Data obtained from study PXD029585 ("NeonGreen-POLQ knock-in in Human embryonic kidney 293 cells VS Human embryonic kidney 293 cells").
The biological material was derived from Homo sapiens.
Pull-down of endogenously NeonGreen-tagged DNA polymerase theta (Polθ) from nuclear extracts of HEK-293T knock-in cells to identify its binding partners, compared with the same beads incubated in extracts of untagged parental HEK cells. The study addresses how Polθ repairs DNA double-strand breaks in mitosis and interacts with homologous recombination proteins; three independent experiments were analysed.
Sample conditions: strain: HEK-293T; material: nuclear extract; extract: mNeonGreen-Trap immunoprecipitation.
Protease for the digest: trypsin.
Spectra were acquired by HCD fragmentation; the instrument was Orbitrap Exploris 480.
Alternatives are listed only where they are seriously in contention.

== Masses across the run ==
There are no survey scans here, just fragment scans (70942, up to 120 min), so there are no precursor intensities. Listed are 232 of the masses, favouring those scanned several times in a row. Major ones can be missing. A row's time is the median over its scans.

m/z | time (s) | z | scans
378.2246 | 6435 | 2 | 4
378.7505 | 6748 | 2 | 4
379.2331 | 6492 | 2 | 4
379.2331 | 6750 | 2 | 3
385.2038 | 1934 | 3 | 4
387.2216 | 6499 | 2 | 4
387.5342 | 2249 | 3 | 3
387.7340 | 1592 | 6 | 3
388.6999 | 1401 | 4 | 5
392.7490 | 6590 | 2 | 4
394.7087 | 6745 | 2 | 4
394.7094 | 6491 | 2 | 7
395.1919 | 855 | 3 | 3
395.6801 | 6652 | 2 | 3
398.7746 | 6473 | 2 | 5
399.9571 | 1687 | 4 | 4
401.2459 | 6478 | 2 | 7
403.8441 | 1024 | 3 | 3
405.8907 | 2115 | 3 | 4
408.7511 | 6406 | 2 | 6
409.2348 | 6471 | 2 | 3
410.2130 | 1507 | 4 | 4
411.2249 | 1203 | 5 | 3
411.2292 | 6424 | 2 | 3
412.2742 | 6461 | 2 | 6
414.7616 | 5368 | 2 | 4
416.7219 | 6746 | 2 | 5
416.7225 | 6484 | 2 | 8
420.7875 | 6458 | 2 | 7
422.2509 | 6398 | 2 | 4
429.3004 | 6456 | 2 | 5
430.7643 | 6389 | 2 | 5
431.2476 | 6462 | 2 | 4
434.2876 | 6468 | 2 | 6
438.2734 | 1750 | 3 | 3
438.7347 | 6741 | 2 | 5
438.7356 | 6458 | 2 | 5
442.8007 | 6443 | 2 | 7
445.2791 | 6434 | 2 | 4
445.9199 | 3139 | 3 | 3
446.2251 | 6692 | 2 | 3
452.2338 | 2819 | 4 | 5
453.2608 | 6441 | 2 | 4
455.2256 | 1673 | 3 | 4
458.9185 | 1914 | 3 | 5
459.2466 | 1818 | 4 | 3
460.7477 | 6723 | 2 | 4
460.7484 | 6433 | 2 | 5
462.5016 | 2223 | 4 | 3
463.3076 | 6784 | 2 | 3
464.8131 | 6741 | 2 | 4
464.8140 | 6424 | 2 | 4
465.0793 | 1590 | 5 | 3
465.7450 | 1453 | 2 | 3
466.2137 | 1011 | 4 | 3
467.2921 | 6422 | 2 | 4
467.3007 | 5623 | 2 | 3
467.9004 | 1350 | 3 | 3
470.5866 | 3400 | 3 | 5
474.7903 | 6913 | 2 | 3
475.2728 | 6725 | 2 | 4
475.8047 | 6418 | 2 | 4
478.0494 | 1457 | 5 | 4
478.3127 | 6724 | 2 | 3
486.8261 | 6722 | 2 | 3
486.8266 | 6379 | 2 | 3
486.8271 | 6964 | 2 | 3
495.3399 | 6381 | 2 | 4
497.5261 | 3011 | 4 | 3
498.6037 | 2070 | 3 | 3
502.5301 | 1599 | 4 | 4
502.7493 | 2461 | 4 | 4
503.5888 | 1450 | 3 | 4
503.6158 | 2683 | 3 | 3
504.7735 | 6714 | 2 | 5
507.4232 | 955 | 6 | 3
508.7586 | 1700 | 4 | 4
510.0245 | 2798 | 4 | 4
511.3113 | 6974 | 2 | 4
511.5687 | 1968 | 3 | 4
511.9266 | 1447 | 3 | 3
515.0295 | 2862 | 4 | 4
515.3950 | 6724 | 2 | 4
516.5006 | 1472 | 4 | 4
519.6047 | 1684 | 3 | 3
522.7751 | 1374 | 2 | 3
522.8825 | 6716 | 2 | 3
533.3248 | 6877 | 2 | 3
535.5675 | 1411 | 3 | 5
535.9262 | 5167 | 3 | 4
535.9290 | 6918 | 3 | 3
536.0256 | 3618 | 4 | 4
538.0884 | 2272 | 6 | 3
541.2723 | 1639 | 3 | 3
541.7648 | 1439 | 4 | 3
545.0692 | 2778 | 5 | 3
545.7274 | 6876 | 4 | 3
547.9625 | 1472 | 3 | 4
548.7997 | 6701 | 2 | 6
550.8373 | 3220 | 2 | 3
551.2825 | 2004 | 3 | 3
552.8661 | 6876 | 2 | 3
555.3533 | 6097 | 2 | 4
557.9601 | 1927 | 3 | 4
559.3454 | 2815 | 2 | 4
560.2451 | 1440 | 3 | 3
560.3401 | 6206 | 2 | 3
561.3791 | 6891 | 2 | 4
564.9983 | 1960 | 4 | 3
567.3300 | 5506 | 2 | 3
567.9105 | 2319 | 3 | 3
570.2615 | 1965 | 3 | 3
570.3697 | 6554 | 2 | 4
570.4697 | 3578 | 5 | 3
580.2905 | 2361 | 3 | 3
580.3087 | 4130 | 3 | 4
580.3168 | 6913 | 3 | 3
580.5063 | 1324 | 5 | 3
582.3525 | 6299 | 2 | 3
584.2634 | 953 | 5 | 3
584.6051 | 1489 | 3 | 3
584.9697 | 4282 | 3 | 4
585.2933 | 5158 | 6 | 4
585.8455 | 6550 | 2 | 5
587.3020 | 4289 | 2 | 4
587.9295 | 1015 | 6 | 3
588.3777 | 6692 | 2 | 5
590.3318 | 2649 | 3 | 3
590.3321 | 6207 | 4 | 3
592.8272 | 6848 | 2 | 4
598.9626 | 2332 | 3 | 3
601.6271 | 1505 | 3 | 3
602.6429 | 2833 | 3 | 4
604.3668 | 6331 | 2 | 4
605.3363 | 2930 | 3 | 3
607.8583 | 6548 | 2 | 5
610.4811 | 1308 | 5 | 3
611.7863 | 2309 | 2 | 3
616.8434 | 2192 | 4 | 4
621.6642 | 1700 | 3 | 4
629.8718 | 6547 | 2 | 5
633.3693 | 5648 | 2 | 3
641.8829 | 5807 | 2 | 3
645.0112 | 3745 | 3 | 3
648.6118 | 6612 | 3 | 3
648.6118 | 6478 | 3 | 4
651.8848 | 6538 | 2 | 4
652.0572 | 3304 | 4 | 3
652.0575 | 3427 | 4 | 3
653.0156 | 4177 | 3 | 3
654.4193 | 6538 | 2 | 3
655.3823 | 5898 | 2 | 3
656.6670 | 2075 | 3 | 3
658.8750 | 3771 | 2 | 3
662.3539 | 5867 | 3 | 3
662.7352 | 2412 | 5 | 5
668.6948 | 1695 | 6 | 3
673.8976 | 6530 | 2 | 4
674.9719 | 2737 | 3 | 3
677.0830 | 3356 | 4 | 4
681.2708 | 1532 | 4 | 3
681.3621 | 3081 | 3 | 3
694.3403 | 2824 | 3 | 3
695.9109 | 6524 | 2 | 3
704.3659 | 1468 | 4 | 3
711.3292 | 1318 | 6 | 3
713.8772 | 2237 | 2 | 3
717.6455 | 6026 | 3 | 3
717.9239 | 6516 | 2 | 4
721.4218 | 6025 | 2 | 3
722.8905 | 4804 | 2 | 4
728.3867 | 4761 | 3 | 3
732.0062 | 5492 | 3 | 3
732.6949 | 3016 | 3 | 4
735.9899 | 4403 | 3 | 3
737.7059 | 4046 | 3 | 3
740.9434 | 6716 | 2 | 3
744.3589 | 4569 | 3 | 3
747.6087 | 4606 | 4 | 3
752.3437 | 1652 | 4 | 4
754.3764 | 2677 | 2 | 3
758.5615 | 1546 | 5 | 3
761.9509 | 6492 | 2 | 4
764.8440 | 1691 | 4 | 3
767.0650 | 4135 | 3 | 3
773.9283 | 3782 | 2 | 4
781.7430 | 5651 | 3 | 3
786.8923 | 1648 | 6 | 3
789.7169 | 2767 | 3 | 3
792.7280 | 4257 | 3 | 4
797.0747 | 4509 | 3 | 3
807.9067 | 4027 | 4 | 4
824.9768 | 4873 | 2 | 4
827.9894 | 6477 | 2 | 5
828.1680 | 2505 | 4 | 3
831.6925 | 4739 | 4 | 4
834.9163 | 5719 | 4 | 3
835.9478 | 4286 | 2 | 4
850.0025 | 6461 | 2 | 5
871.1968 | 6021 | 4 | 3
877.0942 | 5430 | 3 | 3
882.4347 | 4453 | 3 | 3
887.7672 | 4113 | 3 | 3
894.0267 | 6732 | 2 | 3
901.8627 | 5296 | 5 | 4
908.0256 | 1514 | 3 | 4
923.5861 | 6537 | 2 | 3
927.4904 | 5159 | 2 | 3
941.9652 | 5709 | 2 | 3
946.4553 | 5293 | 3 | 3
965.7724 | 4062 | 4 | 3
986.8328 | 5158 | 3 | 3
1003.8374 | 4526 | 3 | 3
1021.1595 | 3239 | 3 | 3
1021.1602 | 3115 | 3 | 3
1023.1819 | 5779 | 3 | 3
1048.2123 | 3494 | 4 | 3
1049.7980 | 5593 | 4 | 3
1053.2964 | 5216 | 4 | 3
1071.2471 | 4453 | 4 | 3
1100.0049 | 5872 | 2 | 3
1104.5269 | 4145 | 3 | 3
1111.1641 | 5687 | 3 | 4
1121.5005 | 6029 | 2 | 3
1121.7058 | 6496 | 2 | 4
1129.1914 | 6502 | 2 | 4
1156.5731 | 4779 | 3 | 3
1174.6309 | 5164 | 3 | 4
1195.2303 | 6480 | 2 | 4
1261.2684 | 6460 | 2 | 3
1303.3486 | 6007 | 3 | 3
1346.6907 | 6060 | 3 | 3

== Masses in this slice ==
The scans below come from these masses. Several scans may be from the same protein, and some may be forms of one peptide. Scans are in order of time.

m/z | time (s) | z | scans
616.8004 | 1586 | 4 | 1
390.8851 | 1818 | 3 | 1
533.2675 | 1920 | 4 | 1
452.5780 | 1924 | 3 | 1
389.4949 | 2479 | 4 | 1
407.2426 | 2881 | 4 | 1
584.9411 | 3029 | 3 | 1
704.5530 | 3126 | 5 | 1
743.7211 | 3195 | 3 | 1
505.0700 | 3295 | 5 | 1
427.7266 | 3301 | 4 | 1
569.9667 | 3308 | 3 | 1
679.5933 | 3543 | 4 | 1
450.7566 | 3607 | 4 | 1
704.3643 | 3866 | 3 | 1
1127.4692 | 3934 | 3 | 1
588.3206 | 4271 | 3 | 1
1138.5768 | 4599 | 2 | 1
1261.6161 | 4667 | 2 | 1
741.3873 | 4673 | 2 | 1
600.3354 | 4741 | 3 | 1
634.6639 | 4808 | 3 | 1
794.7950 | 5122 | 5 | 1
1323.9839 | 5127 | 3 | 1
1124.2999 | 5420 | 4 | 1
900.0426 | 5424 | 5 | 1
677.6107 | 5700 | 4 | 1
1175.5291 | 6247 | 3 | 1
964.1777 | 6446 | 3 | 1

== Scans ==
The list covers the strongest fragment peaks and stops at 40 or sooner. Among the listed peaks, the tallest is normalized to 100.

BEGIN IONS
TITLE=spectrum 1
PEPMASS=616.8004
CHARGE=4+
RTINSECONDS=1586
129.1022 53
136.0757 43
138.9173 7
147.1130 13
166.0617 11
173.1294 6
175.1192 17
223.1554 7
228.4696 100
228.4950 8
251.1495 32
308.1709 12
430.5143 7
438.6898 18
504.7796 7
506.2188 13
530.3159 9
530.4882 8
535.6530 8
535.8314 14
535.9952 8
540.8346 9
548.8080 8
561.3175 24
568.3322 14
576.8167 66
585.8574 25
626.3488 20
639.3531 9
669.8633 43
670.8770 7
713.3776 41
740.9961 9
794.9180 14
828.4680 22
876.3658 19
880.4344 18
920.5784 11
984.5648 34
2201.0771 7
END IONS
Peaks accounted for:
y1 +R: 175.1192
y6: 639.3531
y10^2: 504.7796
y12^2 +GS: 576.8167
y13^2 +V: 626.3488
y14^2 +S: 669.8633
y15^2 +S: 713.3776
y16^2 +Y: 794.9180
y19^2 +GGG: 880.4344
b10: 876.3658
b10^2: 438.6898
immonium Y: 136.0757
Sequence: GSHGHTQGGGYSSVGSGGVRPPVGNR - 0.90
Protein: Terminal nucleotidyltransferase 4A (TENT4A, Q5XG87)

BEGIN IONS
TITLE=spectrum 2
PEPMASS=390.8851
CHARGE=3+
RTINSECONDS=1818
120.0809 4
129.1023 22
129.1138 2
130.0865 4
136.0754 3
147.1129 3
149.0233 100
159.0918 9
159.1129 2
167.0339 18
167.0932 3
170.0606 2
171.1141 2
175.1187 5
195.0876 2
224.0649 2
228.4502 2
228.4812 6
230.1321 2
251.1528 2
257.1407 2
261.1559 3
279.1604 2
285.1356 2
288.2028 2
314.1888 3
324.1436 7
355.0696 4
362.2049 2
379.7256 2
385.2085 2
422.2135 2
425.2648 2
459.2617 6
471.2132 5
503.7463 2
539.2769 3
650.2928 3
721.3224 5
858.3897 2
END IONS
Peaks accounted for:
y1 +K: 147.1129
y2 +N: 261.1559
y3 +T: 362.2049
y4 +P: 459.2617
y4^2: 230.1321
b2 +WH: 324.1436
b3 +F: 471.2132
y1-H2O: 129.1023
y1-NH3: 130.0865
parent-NH3^3: 385.2085
immonium F: 120.0809
immonium W: 159.0918
Sequence: WHFIKPTNK - 0.99
Protein: RELT-like protein 1 (RELL1, Q8IUW5)

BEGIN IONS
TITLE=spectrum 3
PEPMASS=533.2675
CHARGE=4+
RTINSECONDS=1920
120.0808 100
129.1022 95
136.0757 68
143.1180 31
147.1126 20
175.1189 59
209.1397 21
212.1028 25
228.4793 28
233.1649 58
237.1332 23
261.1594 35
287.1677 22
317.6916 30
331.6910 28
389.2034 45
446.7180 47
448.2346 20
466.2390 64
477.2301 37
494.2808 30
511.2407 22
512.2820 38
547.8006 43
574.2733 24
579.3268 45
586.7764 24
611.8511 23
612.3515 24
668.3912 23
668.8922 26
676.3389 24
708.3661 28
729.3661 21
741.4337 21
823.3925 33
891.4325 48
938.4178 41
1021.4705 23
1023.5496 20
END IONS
Peaks accounted for:
y1 +R: 175.1189
y4 +CGL: 448.2346
y6 +EV: 676.3389
y8 +SQ: 891.4325
y11^2 +SGH: 586.7764
y14^2 +ATL: 729.3661
b5: 574.2733
a2: 143.1180
Sequence: VAEHHVATLSGHSQEVCGLR - 0.90
Protein: Cell division cycle protein 20 homolog (CDC20, Q12834)

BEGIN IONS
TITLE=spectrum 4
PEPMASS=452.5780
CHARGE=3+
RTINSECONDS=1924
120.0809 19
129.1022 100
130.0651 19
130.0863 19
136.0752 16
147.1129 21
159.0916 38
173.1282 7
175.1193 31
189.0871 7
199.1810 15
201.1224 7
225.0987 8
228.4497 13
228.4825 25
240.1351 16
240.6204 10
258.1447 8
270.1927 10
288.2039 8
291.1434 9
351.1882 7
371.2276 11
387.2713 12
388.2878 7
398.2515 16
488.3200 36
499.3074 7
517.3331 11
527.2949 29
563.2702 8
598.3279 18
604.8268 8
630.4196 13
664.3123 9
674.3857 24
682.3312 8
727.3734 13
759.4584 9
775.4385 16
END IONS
Peaks accounted for:
y1 +R: 175.1193
y2 +L: 288.2039
y3 +V: 387.2713
y4 +T: 488.3200
y6 +TW: 775.4385
b3 +GRH: 351.1882
b4^2 +E: 240.6204
b5^2 +T: 291.1434
b6 +T: 682.3312
b5-H2O: 563.2702
b6-H2O: 664.3123
immonium W: 159.0916
Sequence: GRHETTWTVLR - 0.99
Protein: Mitochondrial Rho GTPase 1 (RHOT1, Q8IXI2)
Probable second peptide in the scan: RLQEAELEKLK (3+, m/z 452.93): y1 147.1129, b2 270.1927, b3 398.2515, y4 517.3331, b4 527.2949, b5 598.3279, y5 630.4196, b6 727.3734, y6 759.4584

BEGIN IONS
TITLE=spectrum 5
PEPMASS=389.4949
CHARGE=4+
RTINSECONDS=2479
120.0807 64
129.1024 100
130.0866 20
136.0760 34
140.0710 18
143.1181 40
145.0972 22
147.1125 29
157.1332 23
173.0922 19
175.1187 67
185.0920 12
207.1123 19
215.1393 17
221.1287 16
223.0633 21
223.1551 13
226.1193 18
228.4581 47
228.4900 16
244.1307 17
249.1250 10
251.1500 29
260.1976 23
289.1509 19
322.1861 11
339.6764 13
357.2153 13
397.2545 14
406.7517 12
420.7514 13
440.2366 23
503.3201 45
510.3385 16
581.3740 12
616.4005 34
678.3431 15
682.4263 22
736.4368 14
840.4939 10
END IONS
Peaks accounted for:
y1 +K: 147.1125
y2 +L: 260.1976
y4 +DK: 503.3201
y5 +I: 616.4005
b8: 840.4939
b8^2: 420.7514
y1-H2O: 129.1024
y1-NH3: 130.0866
b2-NH3: 226.1193
Sequence: NKKPSLTAVIDKLK - 0.90
Protein: Mediator of RNA polymerase II transcription subunit 1 (MED1, Q15648)

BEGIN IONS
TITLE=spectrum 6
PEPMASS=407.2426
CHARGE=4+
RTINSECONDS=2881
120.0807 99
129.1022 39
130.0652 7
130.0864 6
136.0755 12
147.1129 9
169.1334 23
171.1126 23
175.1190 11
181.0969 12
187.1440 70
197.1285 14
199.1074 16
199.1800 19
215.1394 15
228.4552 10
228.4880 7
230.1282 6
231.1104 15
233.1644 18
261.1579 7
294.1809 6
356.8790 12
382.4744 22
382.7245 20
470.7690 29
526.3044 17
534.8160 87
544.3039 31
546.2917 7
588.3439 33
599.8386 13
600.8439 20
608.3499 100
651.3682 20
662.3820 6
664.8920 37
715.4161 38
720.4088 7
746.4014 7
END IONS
Peaks accounted for:
y1 +K: 147.1129
y4 +NER: 546.2917
y9^2: 534.8160
y9^3: 356.8790
y10^2 +F: 608.3499
y11^2 +I: 664.8920
y12^2 +T: 715.4161
y13^4 +P: 382.4744
b2 +VP: 197.1285
b12^2: 662.3820
y1-H2O: 129.1022
y1-NH3: 130.0864
y9-NH3^2: 526.3044
y10-NH3^2: 599.8386
a2: 169.1334
PT-CO internal: 171.1126
PT-H2O internal: 181.0969
TI-CO internal: 187.1440
PT internal: 199.1074
TI internal: 215.1394
IF-CO internal: 233.1644
IF internal: 261.1579
immonium F: 120.0807
y13^4 M+1: 382.7245
Sequence: VPTIFPLRGVNERK - 0.99
Protein: THAP domain-containing protein 11 (THAP11, Q96EK4)

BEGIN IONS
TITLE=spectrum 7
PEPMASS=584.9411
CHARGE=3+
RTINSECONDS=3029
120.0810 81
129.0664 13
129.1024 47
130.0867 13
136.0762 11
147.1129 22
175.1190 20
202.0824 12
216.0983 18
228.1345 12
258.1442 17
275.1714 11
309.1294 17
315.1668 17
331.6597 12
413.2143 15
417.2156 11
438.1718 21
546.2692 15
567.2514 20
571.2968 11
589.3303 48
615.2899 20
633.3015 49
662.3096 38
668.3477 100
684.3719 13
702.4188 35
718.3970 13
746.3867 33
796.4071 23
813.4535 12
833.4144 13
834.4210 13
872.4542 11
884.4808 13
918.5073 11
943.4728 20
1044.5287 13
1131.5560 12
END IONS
Peaks accounted for:
y1 +R: 175.1190
y5: 571.2968
y6 +P: 668.3477
y7 +Q: 796.4071
y8 +F: 943.4728
y9 +T: 1044.5287
y10 +S: 1131.5560
b2 +AG: 129.0664
b3 +V: 228.1345
b4 +S: 315.1668
immonium F: 120.0810
Sequence: AGVSGCFSTFQPTTGHR - 0.99
Protein: THAP domain-containing protein 11 (THAP11, Q96EK4)

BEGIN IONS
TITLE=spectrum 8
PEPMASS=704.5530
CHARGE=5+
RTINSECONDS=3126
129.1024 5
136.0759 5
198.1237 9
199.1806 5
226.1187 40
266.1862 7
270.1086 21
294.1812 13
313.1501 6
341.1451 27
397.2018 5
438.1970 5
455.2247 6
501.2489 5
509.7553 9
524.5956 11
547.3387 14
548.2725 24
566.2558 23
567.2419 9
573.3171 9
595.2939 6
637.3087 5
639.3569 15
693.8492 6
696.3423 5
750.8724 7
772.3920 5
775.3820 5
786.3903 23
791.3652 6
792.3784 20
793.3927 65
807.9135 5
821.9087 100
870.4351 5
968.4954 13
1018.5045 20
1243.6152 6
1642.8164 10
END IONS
Peaks accounted for: -
Sequence: unknown

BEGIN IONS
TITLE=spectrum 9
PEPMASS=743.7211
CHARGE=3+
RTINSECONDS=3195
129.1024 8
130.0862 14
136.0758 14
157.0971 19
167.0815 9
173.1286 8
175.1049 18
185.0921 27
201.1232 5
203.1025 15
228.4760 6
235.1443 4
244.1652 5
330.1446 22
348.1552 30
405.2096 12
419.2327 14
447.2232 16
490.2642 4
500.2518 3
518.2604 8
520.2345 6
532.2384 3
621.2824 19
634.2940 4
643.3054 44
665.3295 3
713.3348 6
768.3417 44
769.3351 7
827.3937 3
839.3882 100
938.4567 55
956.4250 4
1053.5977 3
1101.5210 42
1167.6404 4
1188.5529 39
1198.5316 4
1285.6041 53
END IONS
Peaks accounted for:
y10: 1053.5977
y11 +N: 1167.6404
b2 +SL: 201.1232
b5 +MSV: 518.2604
b5-H2O: 500.2518
a2: 173.1286
Sequence: SLMSVSGAETVNGEVPATPVKR - 0.60
Protein: RELT-like protein 1 (RELL1, Q8IUW5), if the peptide is right

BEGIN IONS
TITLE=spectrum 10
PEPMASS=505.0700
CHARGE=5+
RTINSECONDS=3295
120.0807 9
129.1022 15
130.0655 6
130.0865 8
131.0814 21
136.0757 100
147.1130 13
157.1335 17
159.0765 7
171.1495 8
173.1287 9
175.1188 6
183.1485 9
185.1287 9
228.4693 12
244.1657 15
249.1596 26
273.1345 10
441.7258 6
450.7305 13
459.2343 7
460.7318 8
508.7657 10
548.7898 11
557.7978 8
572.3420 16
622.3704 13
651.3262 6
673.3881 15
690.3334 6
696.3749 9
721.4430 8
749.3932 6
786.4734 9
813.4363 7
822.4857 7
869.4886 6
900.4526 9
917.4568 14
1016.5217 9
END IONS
Peaks accounted for:
y1 +K: 147.1130
y5: 572.3420
y6 +T: 673.3881
y7 +L: 786.4734
y18^3: 696.3749
y1-H2O: 129.1022
y1-NH3: 130.0865
a2: 249.1596
immonium Y: 136.0757
Sequence: YLSAPEREHLASMIHLTPTQVK - 0.60
Protein: Homeobox protein Nkx-2.4 (NKX2-4, Q9H2Z4) (or a close relative), if the peptide is right

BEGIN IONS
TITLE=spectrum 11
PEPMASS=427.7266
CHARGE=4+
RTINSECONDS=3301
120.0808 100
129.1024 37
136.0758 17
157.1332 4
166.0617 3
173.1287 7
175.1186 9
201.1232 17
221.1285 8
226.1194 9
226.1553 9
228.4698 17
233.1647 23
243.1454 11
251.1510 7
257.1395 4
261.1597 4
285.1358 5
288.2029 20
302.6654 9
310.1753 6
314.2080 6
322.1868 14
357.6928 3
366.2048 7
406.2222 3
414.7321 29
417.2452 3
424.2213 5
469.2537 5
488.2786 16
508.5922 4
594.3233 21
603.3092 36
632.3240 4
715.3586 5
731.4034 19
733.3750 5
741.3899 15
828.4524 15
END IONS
Peaks accounted for:
y1 +R: 175.1186
y2 +L: 288.2029
y3 +E: 417.2452
y4 +A: 488.2786
y5 +D: 603.3092
y6 +K: 731.4034
y6^2: 366.2048
y7 +P: 828.4524
y7^2: 414.7321
y12^3: 508.5922
b3 +ALH: 322.1868
b4 +F: 469.2537
b5 +Y: 632.3240
y6-NH3^2: 357.6928
y7-NH3^2: 406.2222
b6-H2O: 715.3586
a2: 157.1332
PK internal: 226.1553
LH internal: 251.1510
HF-CO internal: 257.1395
HF internal: 285.1358
immonium F: 120.0808
immonium Y: 136.0758
Sequence: ALHFYTFPKDAELR - 0.99
Protein: THAP domain-containing protein 11 (THAP11, Q96EK4)

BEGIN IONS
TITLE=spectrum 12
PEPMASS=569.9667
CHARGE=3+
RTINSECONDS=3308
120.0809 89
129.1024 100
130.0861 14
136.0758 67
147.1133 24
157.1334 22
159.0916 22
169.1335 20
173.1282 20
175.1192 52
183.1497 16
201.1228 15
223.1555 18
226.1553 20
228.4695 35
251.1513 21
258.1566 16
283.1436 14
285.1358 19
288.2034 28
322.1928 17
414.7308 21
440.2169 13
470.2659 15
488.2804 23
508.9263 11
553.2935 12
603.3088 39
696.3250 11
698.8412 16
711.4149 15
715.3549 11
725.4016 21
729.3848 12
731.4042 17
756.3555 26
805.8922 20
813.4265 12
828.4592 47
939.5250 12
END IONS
Same neutral mass as scan 11, in a different charge state and at about the same time. The peaks in common include that scan's b3, y1, y2, y4, y5, y6, y7 and y7^2.
Peaks accounted for:
y1 +R: 175.1192
y2 +L: 288.2034
y4 +AE: 488.2804
y5 +D: 603.3088
y6 +K: 731.4042
y7 +P: 828.4592
y7^2: 414.7308
b3 +ALH: 322.1928
b9^2: 553.2935
y4-H2O: 470.2659
b6-H2O: 715.3549
a2: 157.1334
LH-CO internal: 223.1555
PK internal: 226.1553
LH internal: 251.1513
HF internal: 285.1358
immonium F: 120.0809
immonium Y: 136.0758
Sequence: ALHFYTFPKDAELR - 0.99
Protein: THAP domain-containing protein 11 (THAP11, Q96EK4)

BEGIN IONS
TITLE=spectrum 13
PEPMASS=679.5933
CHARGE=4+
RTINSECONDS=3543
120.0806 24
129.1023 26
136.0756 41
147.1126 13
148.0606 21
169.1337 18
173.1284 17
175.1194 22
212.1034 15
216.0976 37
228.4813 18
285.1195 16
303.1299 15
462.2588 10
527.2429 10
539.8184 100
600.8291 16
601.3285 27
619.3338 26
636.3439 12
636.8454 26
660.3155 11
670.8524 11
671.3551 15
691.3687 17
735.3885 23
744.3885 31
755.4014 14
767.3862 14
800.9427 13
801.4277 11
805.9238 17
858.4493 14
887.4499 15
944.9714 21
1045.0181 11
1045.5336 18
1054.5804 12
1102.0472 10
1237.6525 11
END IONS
Peaks accounted for:
y1 +R: 175.1194
y9^2: 539.8184
y12^2 +TSD: 691.3687
y13^2 +Q: 755.4014
y14^2 +T: 805.9238
y15^2 +Y: 887.4499
y16^2 +D: 944.9714
y18^2 +SL: 1045.0181
y19^2 +N: 1102.0472
y20^3 +P: 767.3862
b2 +SQ: 216.0976
b3 +S: 303.1299
b3-H2O: 285.1195
PN internal: 212.1034
PNSLD internal: 527.2429
immonium Y: 136.0756
Sequence: SQSLPNSLDYTQTSDPGRHVMLLR - 0.99
Protein: Regulator of microtubule dynamics protein 3 (RMDN3, Q96TC7)

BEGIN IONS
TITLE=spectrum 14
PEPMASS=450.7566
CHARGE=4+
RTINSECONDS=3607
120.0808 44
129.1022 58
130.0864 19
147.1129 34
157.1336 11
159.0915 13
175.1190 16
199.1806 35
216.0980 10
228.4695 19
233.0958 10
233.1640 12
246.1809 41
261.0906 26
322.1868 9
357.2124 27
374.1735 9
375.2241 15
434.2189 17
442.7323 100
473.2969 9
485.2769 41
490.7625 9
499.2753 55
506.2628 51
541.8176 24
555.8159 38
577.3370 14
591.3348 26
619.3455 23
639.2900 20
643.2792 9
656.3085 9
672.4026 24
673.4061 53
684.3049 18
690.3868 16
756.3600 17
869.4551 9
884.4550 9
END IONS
Peaks accounted for:
y1 +K: 147.1129
y2 +V: 246.1809
y3 +E: 375.2241
y4 +M: 506.2628
y5 +L: 619.3455
y6 +A: 690.3868
b4: 485.2769
b7 +QRD: 884.4550
b7^2: 442.7323
b8^2 +I: 499.2753
b9^2 +L: 555.8159
b10^2 +A: 591.3348
y1-H2O: 129.1022
y1-NH3: 130.0864
y3-H2O: 357.2124
b7-NH3^2: 434.2189
b8-NH3^2: 490.7625
ME-CO internal: 233.0958
ME internal: 261.0906
LME internal: 374.1735
Sequence: KLNEQRDILALMEVK - 0.99
Protein: THAP domain-containing protein 11 (THAP11, Q96EK4)

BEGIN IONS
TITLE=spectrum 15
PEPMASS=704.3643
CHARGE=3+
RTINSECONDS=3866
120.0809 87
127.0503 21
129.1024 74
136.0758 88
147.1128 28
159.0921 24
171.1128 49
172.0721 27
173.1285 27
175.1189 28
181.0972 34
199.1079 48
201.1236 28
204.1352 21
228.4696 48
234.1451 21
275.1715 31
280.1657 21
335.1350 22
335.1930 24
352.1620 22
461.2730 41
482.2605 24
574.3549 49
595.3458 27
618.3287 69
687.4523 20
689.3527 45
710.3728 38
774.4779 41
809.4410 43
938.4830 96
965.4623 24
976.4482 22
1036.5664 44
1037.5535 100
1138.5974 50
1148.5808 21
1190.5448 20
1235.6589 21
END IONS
Peaks accounted for:
y1 +K: 147.1128
y2 +G: 204.1352
y3 +A: 275.1715
y5 +SV: 461.2730
y6 +I: 574.3549
y8 +SI: 774.4779
y10 +DF: 1036.5664
b9: 976.4482
b11 +VD: 1190.5448
y1-H2O: 129.1024
immonium F: 120.0809
Sequence: FKGNNQADTVDFSIISVAGK - 0.99
Protein: Mediator of RNA polymerase II transcription subunit 1 (MED1, Q15648)

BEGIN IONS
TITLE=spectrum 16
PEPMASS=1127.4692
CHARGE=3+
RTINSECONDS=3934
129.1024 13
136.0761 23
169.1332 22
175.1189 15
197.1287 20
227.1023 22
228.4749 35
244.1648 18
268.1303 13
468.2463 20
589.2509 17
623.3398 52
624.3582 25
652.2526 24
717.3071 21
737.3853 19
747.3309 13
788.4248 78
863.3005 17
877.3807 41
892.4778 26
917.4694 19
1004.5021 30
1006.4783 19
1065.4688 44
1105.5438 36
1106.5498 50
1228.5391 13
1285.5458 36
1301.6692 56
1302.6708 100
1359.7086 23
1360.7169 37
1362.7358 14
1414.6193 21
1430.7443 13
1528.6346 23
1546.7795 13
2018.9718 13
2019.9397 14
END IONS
Peaks accounted for:
y2 +PK: 244.1648
y6: 747.3309
y9 +GNF: 1065.4688
y10 +Y: 1228.5391
y11 +G: 1285.5458
y13 +NE: 1528.6346
b7: 877.3807
y1-H2O: 129.1024
immonium Y: 136.0761
Sequence: YTSHYPQPGDDGYEEINEGYGNFMEENPK - 0.90
Protein: Solute carrier family 35 member G2 (SLC35G2, Q8TBE7)
Probable second peptide in the scan: TPEPVVPTAPELQPSTSTDQPVTSEPTSQVTR (3+, m/z 1126.23): y1 175.1189, b6 623.3398, y7 788.4248, b9 892.4778, y8 917.4694, y9 1004.5021, y10 1105.5438, y12 1301.6692, b13 1359.7086

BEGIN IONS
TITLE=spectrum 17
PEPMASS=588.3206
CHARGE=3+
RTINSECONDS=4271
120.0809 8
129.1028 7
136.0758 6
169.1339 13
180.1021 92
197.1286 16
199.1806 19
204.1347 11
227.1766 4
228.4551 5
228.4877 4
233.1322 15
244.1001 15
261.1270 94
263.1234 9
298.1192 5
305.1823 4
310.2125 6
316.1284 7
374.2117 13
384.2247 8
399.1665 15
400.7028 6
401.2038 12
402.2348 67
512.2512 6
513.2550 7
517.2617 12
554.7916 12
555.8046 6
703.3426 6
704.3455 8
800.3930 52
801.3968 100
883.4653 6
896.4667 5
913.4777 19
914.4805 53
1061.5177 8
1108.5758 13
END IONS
Peaks accounted for:
y8: 883.4653
y10 +PQ: 1108.5758
y10^2: 554.7916
b2 +LI: 227.1766
y1-H2O: 129.1028
a2: 199.1806
Sequence: LIEWLPQNDLLGHSK - 0.60
Protein: 2-hydroxyacylsphingosine 1-beta-galactosyltransferase (UGT8, Q16880), if the peptide is right
Probable second peptide in the scan: IM[Oxidation]LPWDPTGK (2+, m/z 587.30): y2 204.1347, b2 261.1270, y3 305.1823, b3 374.2117, y4 402.2348, y5 517.2617, y6 703.3426, y7 800.3930, y8 913.4777

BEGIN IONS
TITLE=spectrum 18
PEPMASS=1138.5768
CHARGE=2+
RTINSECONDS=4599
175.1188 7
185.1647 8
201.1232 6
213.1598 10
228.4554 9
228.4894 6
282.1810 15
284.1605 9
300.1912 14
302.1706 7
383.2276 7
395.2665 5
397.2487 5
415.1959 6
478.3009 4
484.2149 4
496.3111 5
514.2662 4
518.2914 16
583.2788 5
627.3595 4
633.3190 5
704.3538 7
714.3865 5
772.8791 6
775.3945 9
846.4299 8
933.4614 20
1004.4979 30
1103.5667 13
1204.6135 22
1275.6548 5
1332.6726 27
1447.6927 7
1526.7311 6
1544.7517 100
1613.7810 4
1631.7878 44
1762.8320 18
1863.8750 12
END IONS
Peaks accounted for:
y1 +R: 175.1188
y4 +ETL: 518.2914
y5 +D: 633.3190
y6 +A: 704.3538
y7 +A: 775.3945
y8 +A: 846.4299
y9 +S: 933.4614
y10 +A: 1004.4979
y11 +V: 1103.5667
y12 +T: 1204.6135
y13 +A: 1275.6548
y14 +G: 1332.6726
y15 +D: 1447.6927
y16 +P: 1544.7517
y16^2: 772.8791
y17 +S: 1631.7878
y18 +M: 1762.8320
y19 +T: 1863.8750
b2 +VL: 213.1598
b3 +S: 300.1912
y16-H2O: 1526.7311
y17-H2O: 1613.7810
b3-H2O: 282.1810
b4-H2O: 395.2665
b5-H2O: 496.3111
b7-H2O: 714.3865
a2: 185.1647
LS internal: 201.1232
SLT-H2O internal: 284.1605
SLT internal: 302.1706
Sequence: VLSLTMSPDGATVASAAADETLR - 0.99
Protein: Cell division cycle protein 20 homolog (CDC20, Q12834)

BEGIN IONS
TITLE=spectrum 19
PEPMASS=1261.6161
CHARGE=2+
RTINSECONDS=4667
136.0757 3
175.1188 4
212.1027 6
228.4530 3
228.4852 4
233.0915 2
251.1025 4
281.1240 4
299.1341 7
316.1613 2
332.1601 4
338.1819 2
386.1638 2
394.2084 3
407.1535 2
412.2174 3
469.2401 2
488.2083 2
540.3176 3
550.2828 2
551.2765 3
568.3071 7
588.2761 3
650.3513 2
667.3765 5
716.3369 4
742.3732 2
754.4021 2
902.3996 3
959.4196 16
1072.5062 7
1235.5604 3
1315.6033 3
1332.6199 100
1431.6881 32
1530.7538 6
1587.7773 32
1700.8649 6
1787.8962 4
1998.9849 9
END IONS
Peaks accounted for:
y1 +R: 175.1188
y2 +Y: 338.1819
y4 +SY: 588.2761
y5 +Q: 716.3369
y7 +GE: 902.3996
y8 +G: 959.4196
y9 +L: 1072.5062
y10 +Y: 1235.5604
y11 +P: 1332.6199
y12 +V: 1431.6881
y13 +V: 1530.7538
y14 +G: 1587.7773
y15 +L: 1700.8649
y16 +S: 1787.8962
y18 +PN: 1998.9849
b2 +YS: 251.1025
y11-NH3: 1315.6033
b2-H2O: 233.0915
b3-H2O: 332.1601
PN internal: 212.1027
SPN-H2O internal: 281.1240
SPN internal: 299.1341
SSPN internal: 386.1638
PNSL internal: 412.2174
PNSLG internal: 469.2401
PNSLGV internal: 568.3071
immonium Y: 136.0757
Sequence: YSVSSPNSLGVVPYLGGEQSYYR - 0.99
Protein: Forkhead box protein C1 (FOXC1, Q12948)

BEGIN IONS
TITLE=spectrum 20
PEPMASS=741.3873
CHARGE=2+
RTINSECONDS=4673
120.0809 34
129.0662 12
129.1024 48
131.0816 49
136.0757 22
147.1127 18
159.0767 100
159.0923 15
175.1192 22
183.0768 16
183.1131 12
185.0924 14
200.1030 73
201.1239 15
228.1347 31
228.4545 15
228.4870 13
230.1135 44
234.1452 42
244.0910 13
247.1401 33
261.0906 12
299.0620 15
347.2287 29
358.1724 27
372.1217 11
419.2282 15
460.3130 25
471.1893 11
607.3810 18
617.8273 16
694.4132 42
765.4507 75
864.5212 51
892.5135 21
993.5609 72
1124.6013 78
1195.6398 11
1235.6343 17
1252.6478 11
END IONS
Peaks accounted for:
y1 +K: 147.1127
y2 +S: 234.1452
y3 +L: 347.2287
y4 +L: 460.3130
y5 +F: 607.3810
y6 +S: 694.4132
y7 +A: 765.4507
y8 +V: 864.5212
y9 +E: 993.5609
y10 +M: 1124.6013
b2 +SA: 159.0767
b3 +A: 230.1135
b4 +Q: 358.1724
y1-H2O: 129.1024
y11-NH3: 1235.6343
y11-H2O^2: 617.8273
a2: 131.0816
LS-H2O internal: 183.1131
AQ internal: 200.1030
LS internal: 201.1239
ME internal: 261.0906
ASFL internal: 419.2282
immonium F: 120.0809
Sequence: SAAQMEVASFLLSK - 0.99
Protein: Cell division cycle protein 20 homolog (CDC20, Q12834)

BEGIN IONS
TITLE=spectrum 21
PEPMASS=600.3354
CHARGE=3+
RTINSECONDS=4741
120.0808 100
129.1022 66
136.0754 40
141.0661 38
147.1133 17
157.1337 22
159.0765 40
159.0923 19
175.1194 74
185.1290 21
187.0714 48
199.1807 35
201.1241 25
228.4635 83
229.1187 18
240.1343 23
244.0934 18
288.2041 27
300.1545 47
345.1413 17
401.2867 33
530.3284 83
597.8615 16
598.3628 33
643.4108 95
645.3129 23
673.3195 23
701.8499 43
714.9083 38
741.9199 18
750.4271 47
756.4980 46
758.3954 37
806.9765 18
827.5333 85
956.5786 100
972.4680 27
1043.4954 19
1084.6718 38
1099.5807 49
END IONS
Peaks accounted for:
y1 +R: 175.1194
y2 +L: 288.2041
y3 +L: 401.2867
y4 +E: 530.3284
y5 +L: 643.4108
y6 +L: 756.4980
y7 +A: 827.5333
y8 +E: 956.5786
y9 +K: 1084.6718
y12^2 +TDQ: 714.9083
y13^2 +A: 750.4271
y14^2 +L: 806.9765
b2 +AD: 187.0714
b3 +L: 300.1545
b9: 972.4680
b10 +A: 1043.4954
y10-H2O^2: 597.8615
y10-NH3^2: 598.3628
y13-NH3^2: 741.9199
a2: 159.0765
LA-CO internal: 157.1337
LA internal: 185.1290
DL-CO internal: 201.1241
DL internal: 229.1187
DQ internal: 244.0934
TDQ internal: 345.1413
Sequence: ADLATDQKEALLELLR - 0.99
Protein: Bystin (BYSL, Q13895)

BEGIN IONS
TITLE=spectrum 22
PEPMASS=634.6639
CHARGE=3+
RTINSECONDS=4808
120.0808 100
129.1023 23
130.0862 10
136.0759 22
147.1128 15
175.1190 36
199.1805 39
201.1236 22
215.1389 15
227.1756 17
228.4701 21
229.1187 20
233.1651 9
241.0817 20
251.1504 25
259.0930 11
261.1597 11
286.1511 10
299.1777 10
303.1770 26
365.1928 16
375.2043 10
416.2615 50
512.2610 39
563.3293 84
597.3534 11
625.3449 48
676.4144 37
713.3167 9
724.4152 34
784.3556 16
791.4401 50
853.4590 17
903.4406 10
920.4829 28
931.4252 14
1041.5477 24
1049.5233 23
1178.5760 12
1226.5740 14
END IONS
Peaks accounted for:
y1 +R: 175.1190
y2 +Q: 303.1770
y3 +L: 416.2615
y4 +F: 563.3293
y5 +L: 676.4144
y6 +D: 791.4401
y7 +E: 920.4829
y8 +E: 1049.5233
y9 +E: 1178.5760
b2 +LH: 251.1504
b3 +N: 365.1928
b4 +F: 512.2610
b5 +L: 625.3449
b6 +V: 724.4152
b7 +E: 853.4590
b10 +EED: 1226.5740
y2-NH3: 286.1511
a5: 597.3534
VE-CO internal: 201.1236
VE internal: 229.1187
FL-CO internal: 233.1651
EE-H2O internal: 241.0817
EE internal: 259.0930
FL internal: 261.1597
NFL internal: 375.2043
immonium F: 120.0808
Sequence: LHNFLVEEEDLFLQR - 0.99
Protein: E3 ubiquitin-protein ligase TRIM4 (TRIM4, Q9C037)

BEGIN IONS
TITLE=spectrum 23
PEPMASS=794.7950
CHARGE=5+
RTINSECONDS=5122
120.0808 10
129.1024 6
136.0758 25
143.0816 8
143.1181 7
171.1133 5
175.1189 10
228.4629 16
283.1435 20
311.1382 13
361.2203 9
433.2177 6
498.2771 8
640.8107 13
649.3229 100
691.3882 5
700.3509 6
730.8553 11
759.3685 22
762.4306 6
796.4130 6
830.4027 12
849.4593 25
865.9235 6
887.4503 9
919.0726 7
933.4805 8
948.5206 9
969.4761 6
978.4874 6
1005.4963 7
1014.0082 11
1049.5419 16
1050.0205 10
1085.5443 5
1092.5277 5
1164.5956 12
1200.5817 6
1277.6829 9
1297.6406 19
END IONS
Peaks accounted for:
y1 +R: 175.1189
y3 +SV: 361.2203
y4 +H: 498.2771
y7 +QNF: 887.4503
y10 +GQQ: 1200.5817
y11 +P: 1297.6406
y11^2: 649.3229
y11^3: 433.2177
y12^2 +Y: 730.8553
y13^2 +G: 759.3685
y15^2 +AA: 830.4027
y16^2 +A: 865.9235
b19^2: 978.4874
b20^2 +A: 1014.0082
y11-NH3^2: 640.8107
b19-H2O^2: 969.4761
b20-NH3^2: 1005.4963
AA internal: 143.0816
LG-CO internal: 143.1181
LG internal: 171.1133
immonium F: 120.0808
immonium Y: 136.0758
Sequence: LTSWYLNQAGGDLGHLASAAAAAAAAGYPGQQQNFHSVR - 0.90
Protein: Forkhead box protein C1 (FOXC1, Q12948)
Probable second peptide in the scan: FYLDTVSALNFAAR (2+, m/z 794.41): b2 311.1382, y6 691.3882, y7 762.4306, y8 849.4593, y9 948.5206, y11 1164.5956, y12 1277.6829

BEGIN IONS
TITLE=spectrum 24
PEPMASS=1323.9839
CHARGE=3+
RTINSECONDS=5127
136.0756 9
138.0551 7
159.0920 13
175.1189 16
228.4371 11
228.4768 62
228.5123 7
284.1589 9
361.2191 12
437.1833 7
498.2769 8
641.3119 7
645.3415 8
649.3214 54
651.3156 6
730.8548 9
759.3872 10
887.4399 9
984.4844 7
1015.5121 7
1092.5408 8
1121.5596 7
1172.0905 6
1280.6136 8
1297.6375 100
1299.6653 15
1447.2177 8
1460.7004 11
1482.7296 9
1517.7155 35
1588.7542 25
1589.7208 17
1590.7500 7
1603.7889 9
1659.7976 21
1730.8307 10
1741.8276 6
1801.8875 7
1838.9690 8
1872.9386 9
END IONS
Same neutral mass as scan 23, at another charge and at about the same time. The peaks in common include that scan's y1, y3, y4, y7, y11, y11^2 and y12^2.
Peaks accounted for:
y1 +R: 175.1189
y3 +SV: 361.2191
y4 +H: 498.2769
y5 +F: 645.3415
y6 +N: 759.3872
y7 +Q: 887.4399
y8 +Q: 1015.5121
y11 +PGQ: 1297.6375
y11^2: 649.3214
y12 +Y: 1460.7004
y12^2: 730.8548
y13 +G: 1517.7155
y14 +A: 1588.7542
y15 +A: 1659.7976
y16 +A: 1730.8307
y17 +A: 1801.8875
y18 +A: 1872.9386
y30^2: 1447.2177
y31^2 +A: 1482.7296
y33^2 +NQ: 1603.7889
y35^2 +YL: 1741.8276
b5: 651.3156
y11-NH3: 1280.6136
b3-H2O: 284.1589
SWY internal: 437.1833
immonium Y: 136.0756
immonium W: 159.0920
Sequence: LTSWYLNQAGGDLGHLASAAAAAAAAGYPGQQQNFHSVR - 0.99
Protein: Forkhead box protein C1 (FOXC1, Q12948)

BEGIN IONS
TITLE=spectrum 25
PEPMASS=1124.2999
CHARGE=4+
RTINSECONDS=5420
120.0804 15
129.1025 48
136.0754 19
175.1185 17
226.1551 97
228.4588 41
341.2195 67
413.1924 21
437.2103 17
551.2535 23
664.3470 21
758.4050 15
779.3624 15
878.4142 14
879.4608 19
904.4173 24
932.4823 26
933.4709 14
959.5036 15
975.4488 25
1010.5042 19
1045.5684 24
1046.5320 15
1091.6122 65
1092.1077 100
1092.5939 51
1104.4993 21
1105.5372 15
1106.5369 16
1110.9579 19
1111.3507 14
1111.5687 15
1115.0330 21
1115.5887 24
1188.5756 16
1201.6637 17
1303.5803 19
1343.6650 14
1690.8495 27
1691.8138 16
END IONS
Peaks accounted for:
y3 +PKP: 341.2195
y8: 904.4173
y9 +A: 975.4488
y10 +E: 1104.4993
y12 +AQ: 1303.5803
b3 +QFH: 413.1924
b20^2: 1188.5756
y2-H2O: 226.1551
y20-H2O^2: 1115.0330
b15-H2O^2: 879.4608
immonium F: 120.0804
Sequence: QFHVLLSTIHELQQTLENDEKLSEVEEAQEASMETDPKP selected as M+1 - 0.60
Protein: THO complex subunit 7 (THOC7, Q6I9Y2), if the peptide is right

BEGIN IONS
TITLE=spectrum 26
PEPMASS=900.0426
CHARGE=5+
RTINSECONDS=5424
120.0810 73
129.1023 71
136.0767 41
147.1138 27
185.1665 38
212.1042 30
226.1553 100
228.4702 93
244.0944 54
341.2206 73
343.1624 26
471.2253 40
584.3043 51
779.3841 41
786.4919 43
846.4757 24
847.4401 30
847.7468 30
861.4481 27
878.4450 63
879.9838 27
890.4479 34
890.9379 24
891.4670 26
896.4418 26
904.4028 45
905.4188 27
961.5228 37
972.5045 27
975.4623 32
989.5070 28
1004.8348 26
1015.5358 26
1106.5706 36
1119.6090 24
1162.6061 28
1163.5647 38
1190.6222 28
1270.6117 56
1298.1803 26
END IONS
Peaks accounted for:
y3 +PKP: 341.2206
y8: 904.4028
y9 +A: 975.4623
y2-H2O: 226.1553
immonium F: 120.0810
Sequence: QFHVLLSTIHELQQTLENDEKLSEVEEAQEASMETDPKP selected as M+3 - 0.55
Protein: THO complex subunit 7 (THOC7, Q6I9Y2), if the peptide is right

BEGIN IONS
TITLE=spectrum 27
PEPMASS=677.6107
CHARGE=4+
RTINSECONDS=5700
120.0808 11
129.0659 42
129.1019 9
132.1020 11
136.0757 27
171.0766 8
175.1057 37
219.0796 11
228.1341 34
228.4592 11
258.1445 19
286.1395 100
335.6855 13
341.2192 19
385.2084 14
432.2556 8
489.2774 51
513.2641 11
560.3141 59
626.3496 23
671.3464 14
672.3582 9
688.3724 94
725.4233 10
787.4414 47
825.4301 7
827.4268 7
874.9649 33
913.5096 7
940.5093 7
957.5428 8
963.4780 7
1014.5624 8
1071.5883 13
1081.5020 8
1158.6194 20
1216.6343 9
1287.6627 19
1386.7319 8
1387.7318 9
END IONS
Peaks accounted for:
y8: 913.5096
y11 +TMA: 1216.6343
y17^3: 626.3496
b9: 1081.5020
y1-H2O: 129.1019
a2: 219.0796
immonium Y: 136.0757
Sequence: DMVKPPYSYIALITMAIQNAPDKK - 0.60
Protein: Forkhead box protein C1 (FOXC1, Q12948), if the peptide is right

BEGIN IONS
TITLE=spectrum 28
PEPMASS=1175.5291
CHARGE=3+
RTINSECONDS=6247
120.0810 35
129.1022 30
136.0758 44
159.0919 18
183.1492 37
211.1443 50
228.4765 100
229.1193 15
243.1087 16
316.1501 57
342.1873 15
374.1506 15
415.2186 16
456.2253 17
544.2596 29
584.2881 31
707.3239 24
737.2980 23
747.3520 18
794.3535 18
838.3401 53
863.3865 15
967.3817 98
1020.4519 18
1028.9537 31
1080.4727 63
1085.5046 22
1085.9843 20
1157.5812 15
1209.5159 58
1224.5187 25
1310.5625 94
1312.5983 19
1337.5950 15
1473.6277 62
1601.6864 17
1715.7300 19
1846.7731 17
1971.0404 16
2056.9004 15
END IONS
Peaks accounted for:
y16: 1846.7731
y18 +PI: 2056.9004
y18^2: 1028.9537
y19^2 +L: 1085.5046
b3 +SDL: 316.1501
b4 +V: 415.2186
b5 +E: 544.2596
b6 +Y: 707.3239
b7 +S: 794.3535
y1-H2O: 129.1022
b11-H2O: 1224.5187
b12-H2O: 1337.5950
immonium Y: 136.0758
Sequence: SDLVEYSSMETILPIM[Oxidation]NQYT[Dehydrated]EIETCVECSAK - 0.10 / SDLVEYSSMETILPIM[Oxidation]NQYTEIET[Dehydrated]CVECSAK - 0.05 / SDLVEYSSMETILPIM[Oxidation]NQYTE[Dehydrated]IETCVECSAK - 0.05 / SDLVEYSSMETILPIM[Oxidation]NQYTEIETCVECS[Dehydrated]AK - 0.05
Protein: Mitochondrial Rho GTPase 1 (RHOT1, Q8IXI2), if the peptide is right

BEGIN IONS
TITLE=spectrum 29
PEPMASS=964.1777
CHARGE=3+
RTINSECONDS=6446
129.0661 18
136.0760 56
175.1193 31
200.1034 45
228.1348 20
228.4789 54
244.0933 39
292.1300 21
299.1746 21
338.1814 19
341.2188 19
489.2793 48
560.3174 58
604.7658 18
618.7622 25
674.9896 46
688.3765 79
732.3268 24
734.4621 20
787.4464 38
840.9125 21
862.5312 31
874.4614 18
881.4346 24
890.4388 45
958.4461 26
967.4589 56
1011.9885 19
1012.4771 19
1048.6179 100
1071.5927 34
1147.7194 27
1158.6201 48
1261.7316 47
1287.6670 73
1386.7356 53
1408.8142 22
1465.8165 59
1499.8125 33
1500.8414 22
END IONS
Peaks accounted for: -
Sequence: no peptide assigned

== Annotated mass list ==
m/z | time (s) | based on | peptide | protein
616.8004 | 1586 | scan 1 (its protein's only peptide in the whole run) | GSHGHTQGGGYSSVGSGGVRPPVGNR | TENT4A (rests on one peptide)
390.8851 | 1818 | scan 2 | WHFIKPTNK | RELL1
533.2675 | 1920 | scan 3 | VAEHHVATLSGHSQEVCGLR | CDC20
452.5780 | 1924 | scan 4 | GRHETTWTVLR | RHOT1
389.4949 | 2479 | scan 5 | NKKPSLTAVIDKLK | MED1
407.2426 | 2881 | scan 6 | VPTIFPLRGVNERK | THAP11
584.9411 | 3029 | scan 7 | AGVSGCFSTFQPTTGHR | THAP11
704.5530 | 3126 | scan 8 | no label | -
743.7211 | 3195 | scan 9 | SLMSVSGAETVNGEVPATPVKR (uncertain) | RELL1, if the peptide is right
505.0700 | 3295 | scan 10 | YLSAPEREHLASMIHLTPTQVK (uncertain) | NKX2-4 (or a close relative), if the peptide is right
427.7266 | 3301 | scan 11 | ALHFYTFPKDAELR | THAP11
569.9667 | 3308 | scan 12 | ALHFYTFPKDAELR | THAP11
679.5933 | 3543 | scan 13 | SQSLPNSLDYTQTSDPGRHVMLLR | RMDN3
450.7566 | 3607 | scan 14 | KLNEQRDILALMEVK | THAP11
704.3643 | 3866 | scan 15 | FKGNNQADTVDFSIISVAGK | MED1
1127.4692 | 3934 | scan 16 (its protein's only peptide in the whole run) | YTSHYPQPGDDGYEEINEGYGNFMEENPK | SLC35G2 (rests on one peptide)
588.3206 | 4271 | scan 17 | LIEWLPQNDLLGHSK (uncertain) | UGT8, if the peptide is right
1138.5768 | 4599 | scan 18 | VLSLTMSPDGATVASAAADETLR | CDC20
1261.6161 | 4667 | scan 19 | YSVSSPNSLGVVPYLGGEQSYYR | FOXC1
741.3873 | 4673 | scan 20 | SAAQMEVASFLLSK | CDC20
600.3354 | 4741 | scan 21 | ADLATDQKEALLELLR | BYSL
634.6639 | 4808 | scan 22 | LHNFLVEEEDLFLQR | TRIM4
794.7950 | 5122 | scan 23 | LTSWYLNQAGGDLGHLASAAAAAAAAGYPGQQQNFHSVR | FOXC1
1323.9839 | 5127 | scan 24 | LTSWYLNQAGGDLGHLASAAAAAAAAGYPGQQQNFHSVR | FOXC1
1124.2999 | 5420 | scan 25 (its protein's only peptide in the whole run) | QFHVLLSTIHELQQTLENDEKLSEVEEAQEASMETDPKP selected as M+1 (uncertain) | THOC7, if the peptide is right (rests on one peptide)
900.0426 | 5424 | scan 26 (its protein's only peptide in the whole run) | QFHVLLSTIHELQQTLENDEKLSEVEEAQEASMETDPKP selected as M+3 (uncertain) | THOC7, if the peptide is right (rests on one peptide)
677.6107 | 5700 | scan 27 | DMVKPPYSYIALITMAIQNAPDKK (uncertain) | FOXC1, if the peptide is right
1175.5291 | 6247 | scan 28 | SDLVEYSSMETILPIM[Oxidation]NQYT[Dehydrated]EIETCVECSAK (only a guess) | RHOT1, if the peptide is right
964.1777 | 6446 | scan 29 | no label | -

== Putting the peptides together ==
- Scans 3, 18 and 20: 3 peptides of Cell division cycle protein 20 homolog (CDC20, Q12834). These scans cover residues 84-97, 297-316 and 446-468 of its 499 residues.
- Scans 5 and 15: 2 peptides of Mediator of RNA polymerase II transcription subunit 1 (MED1, Q15648). These scans cover residues 920-939 and 1298-1311 of its 1581 residues.
- Scans 6, 7, 11, 12 and 14: 4 peptides of THAP domain-containing protein 11 (THAP11, Q96EK4). These scans cover residues 20-33, 43-59, 76-89 and 260-274 of its 314 residues.
- Scans 19, 23 and 24: 2 peptides of Forkhead box protein C1 (FOXC1, Q12948). These scans cover residues 5-27 and 470-508 of its 553 residues. Scan 27 may belong here too.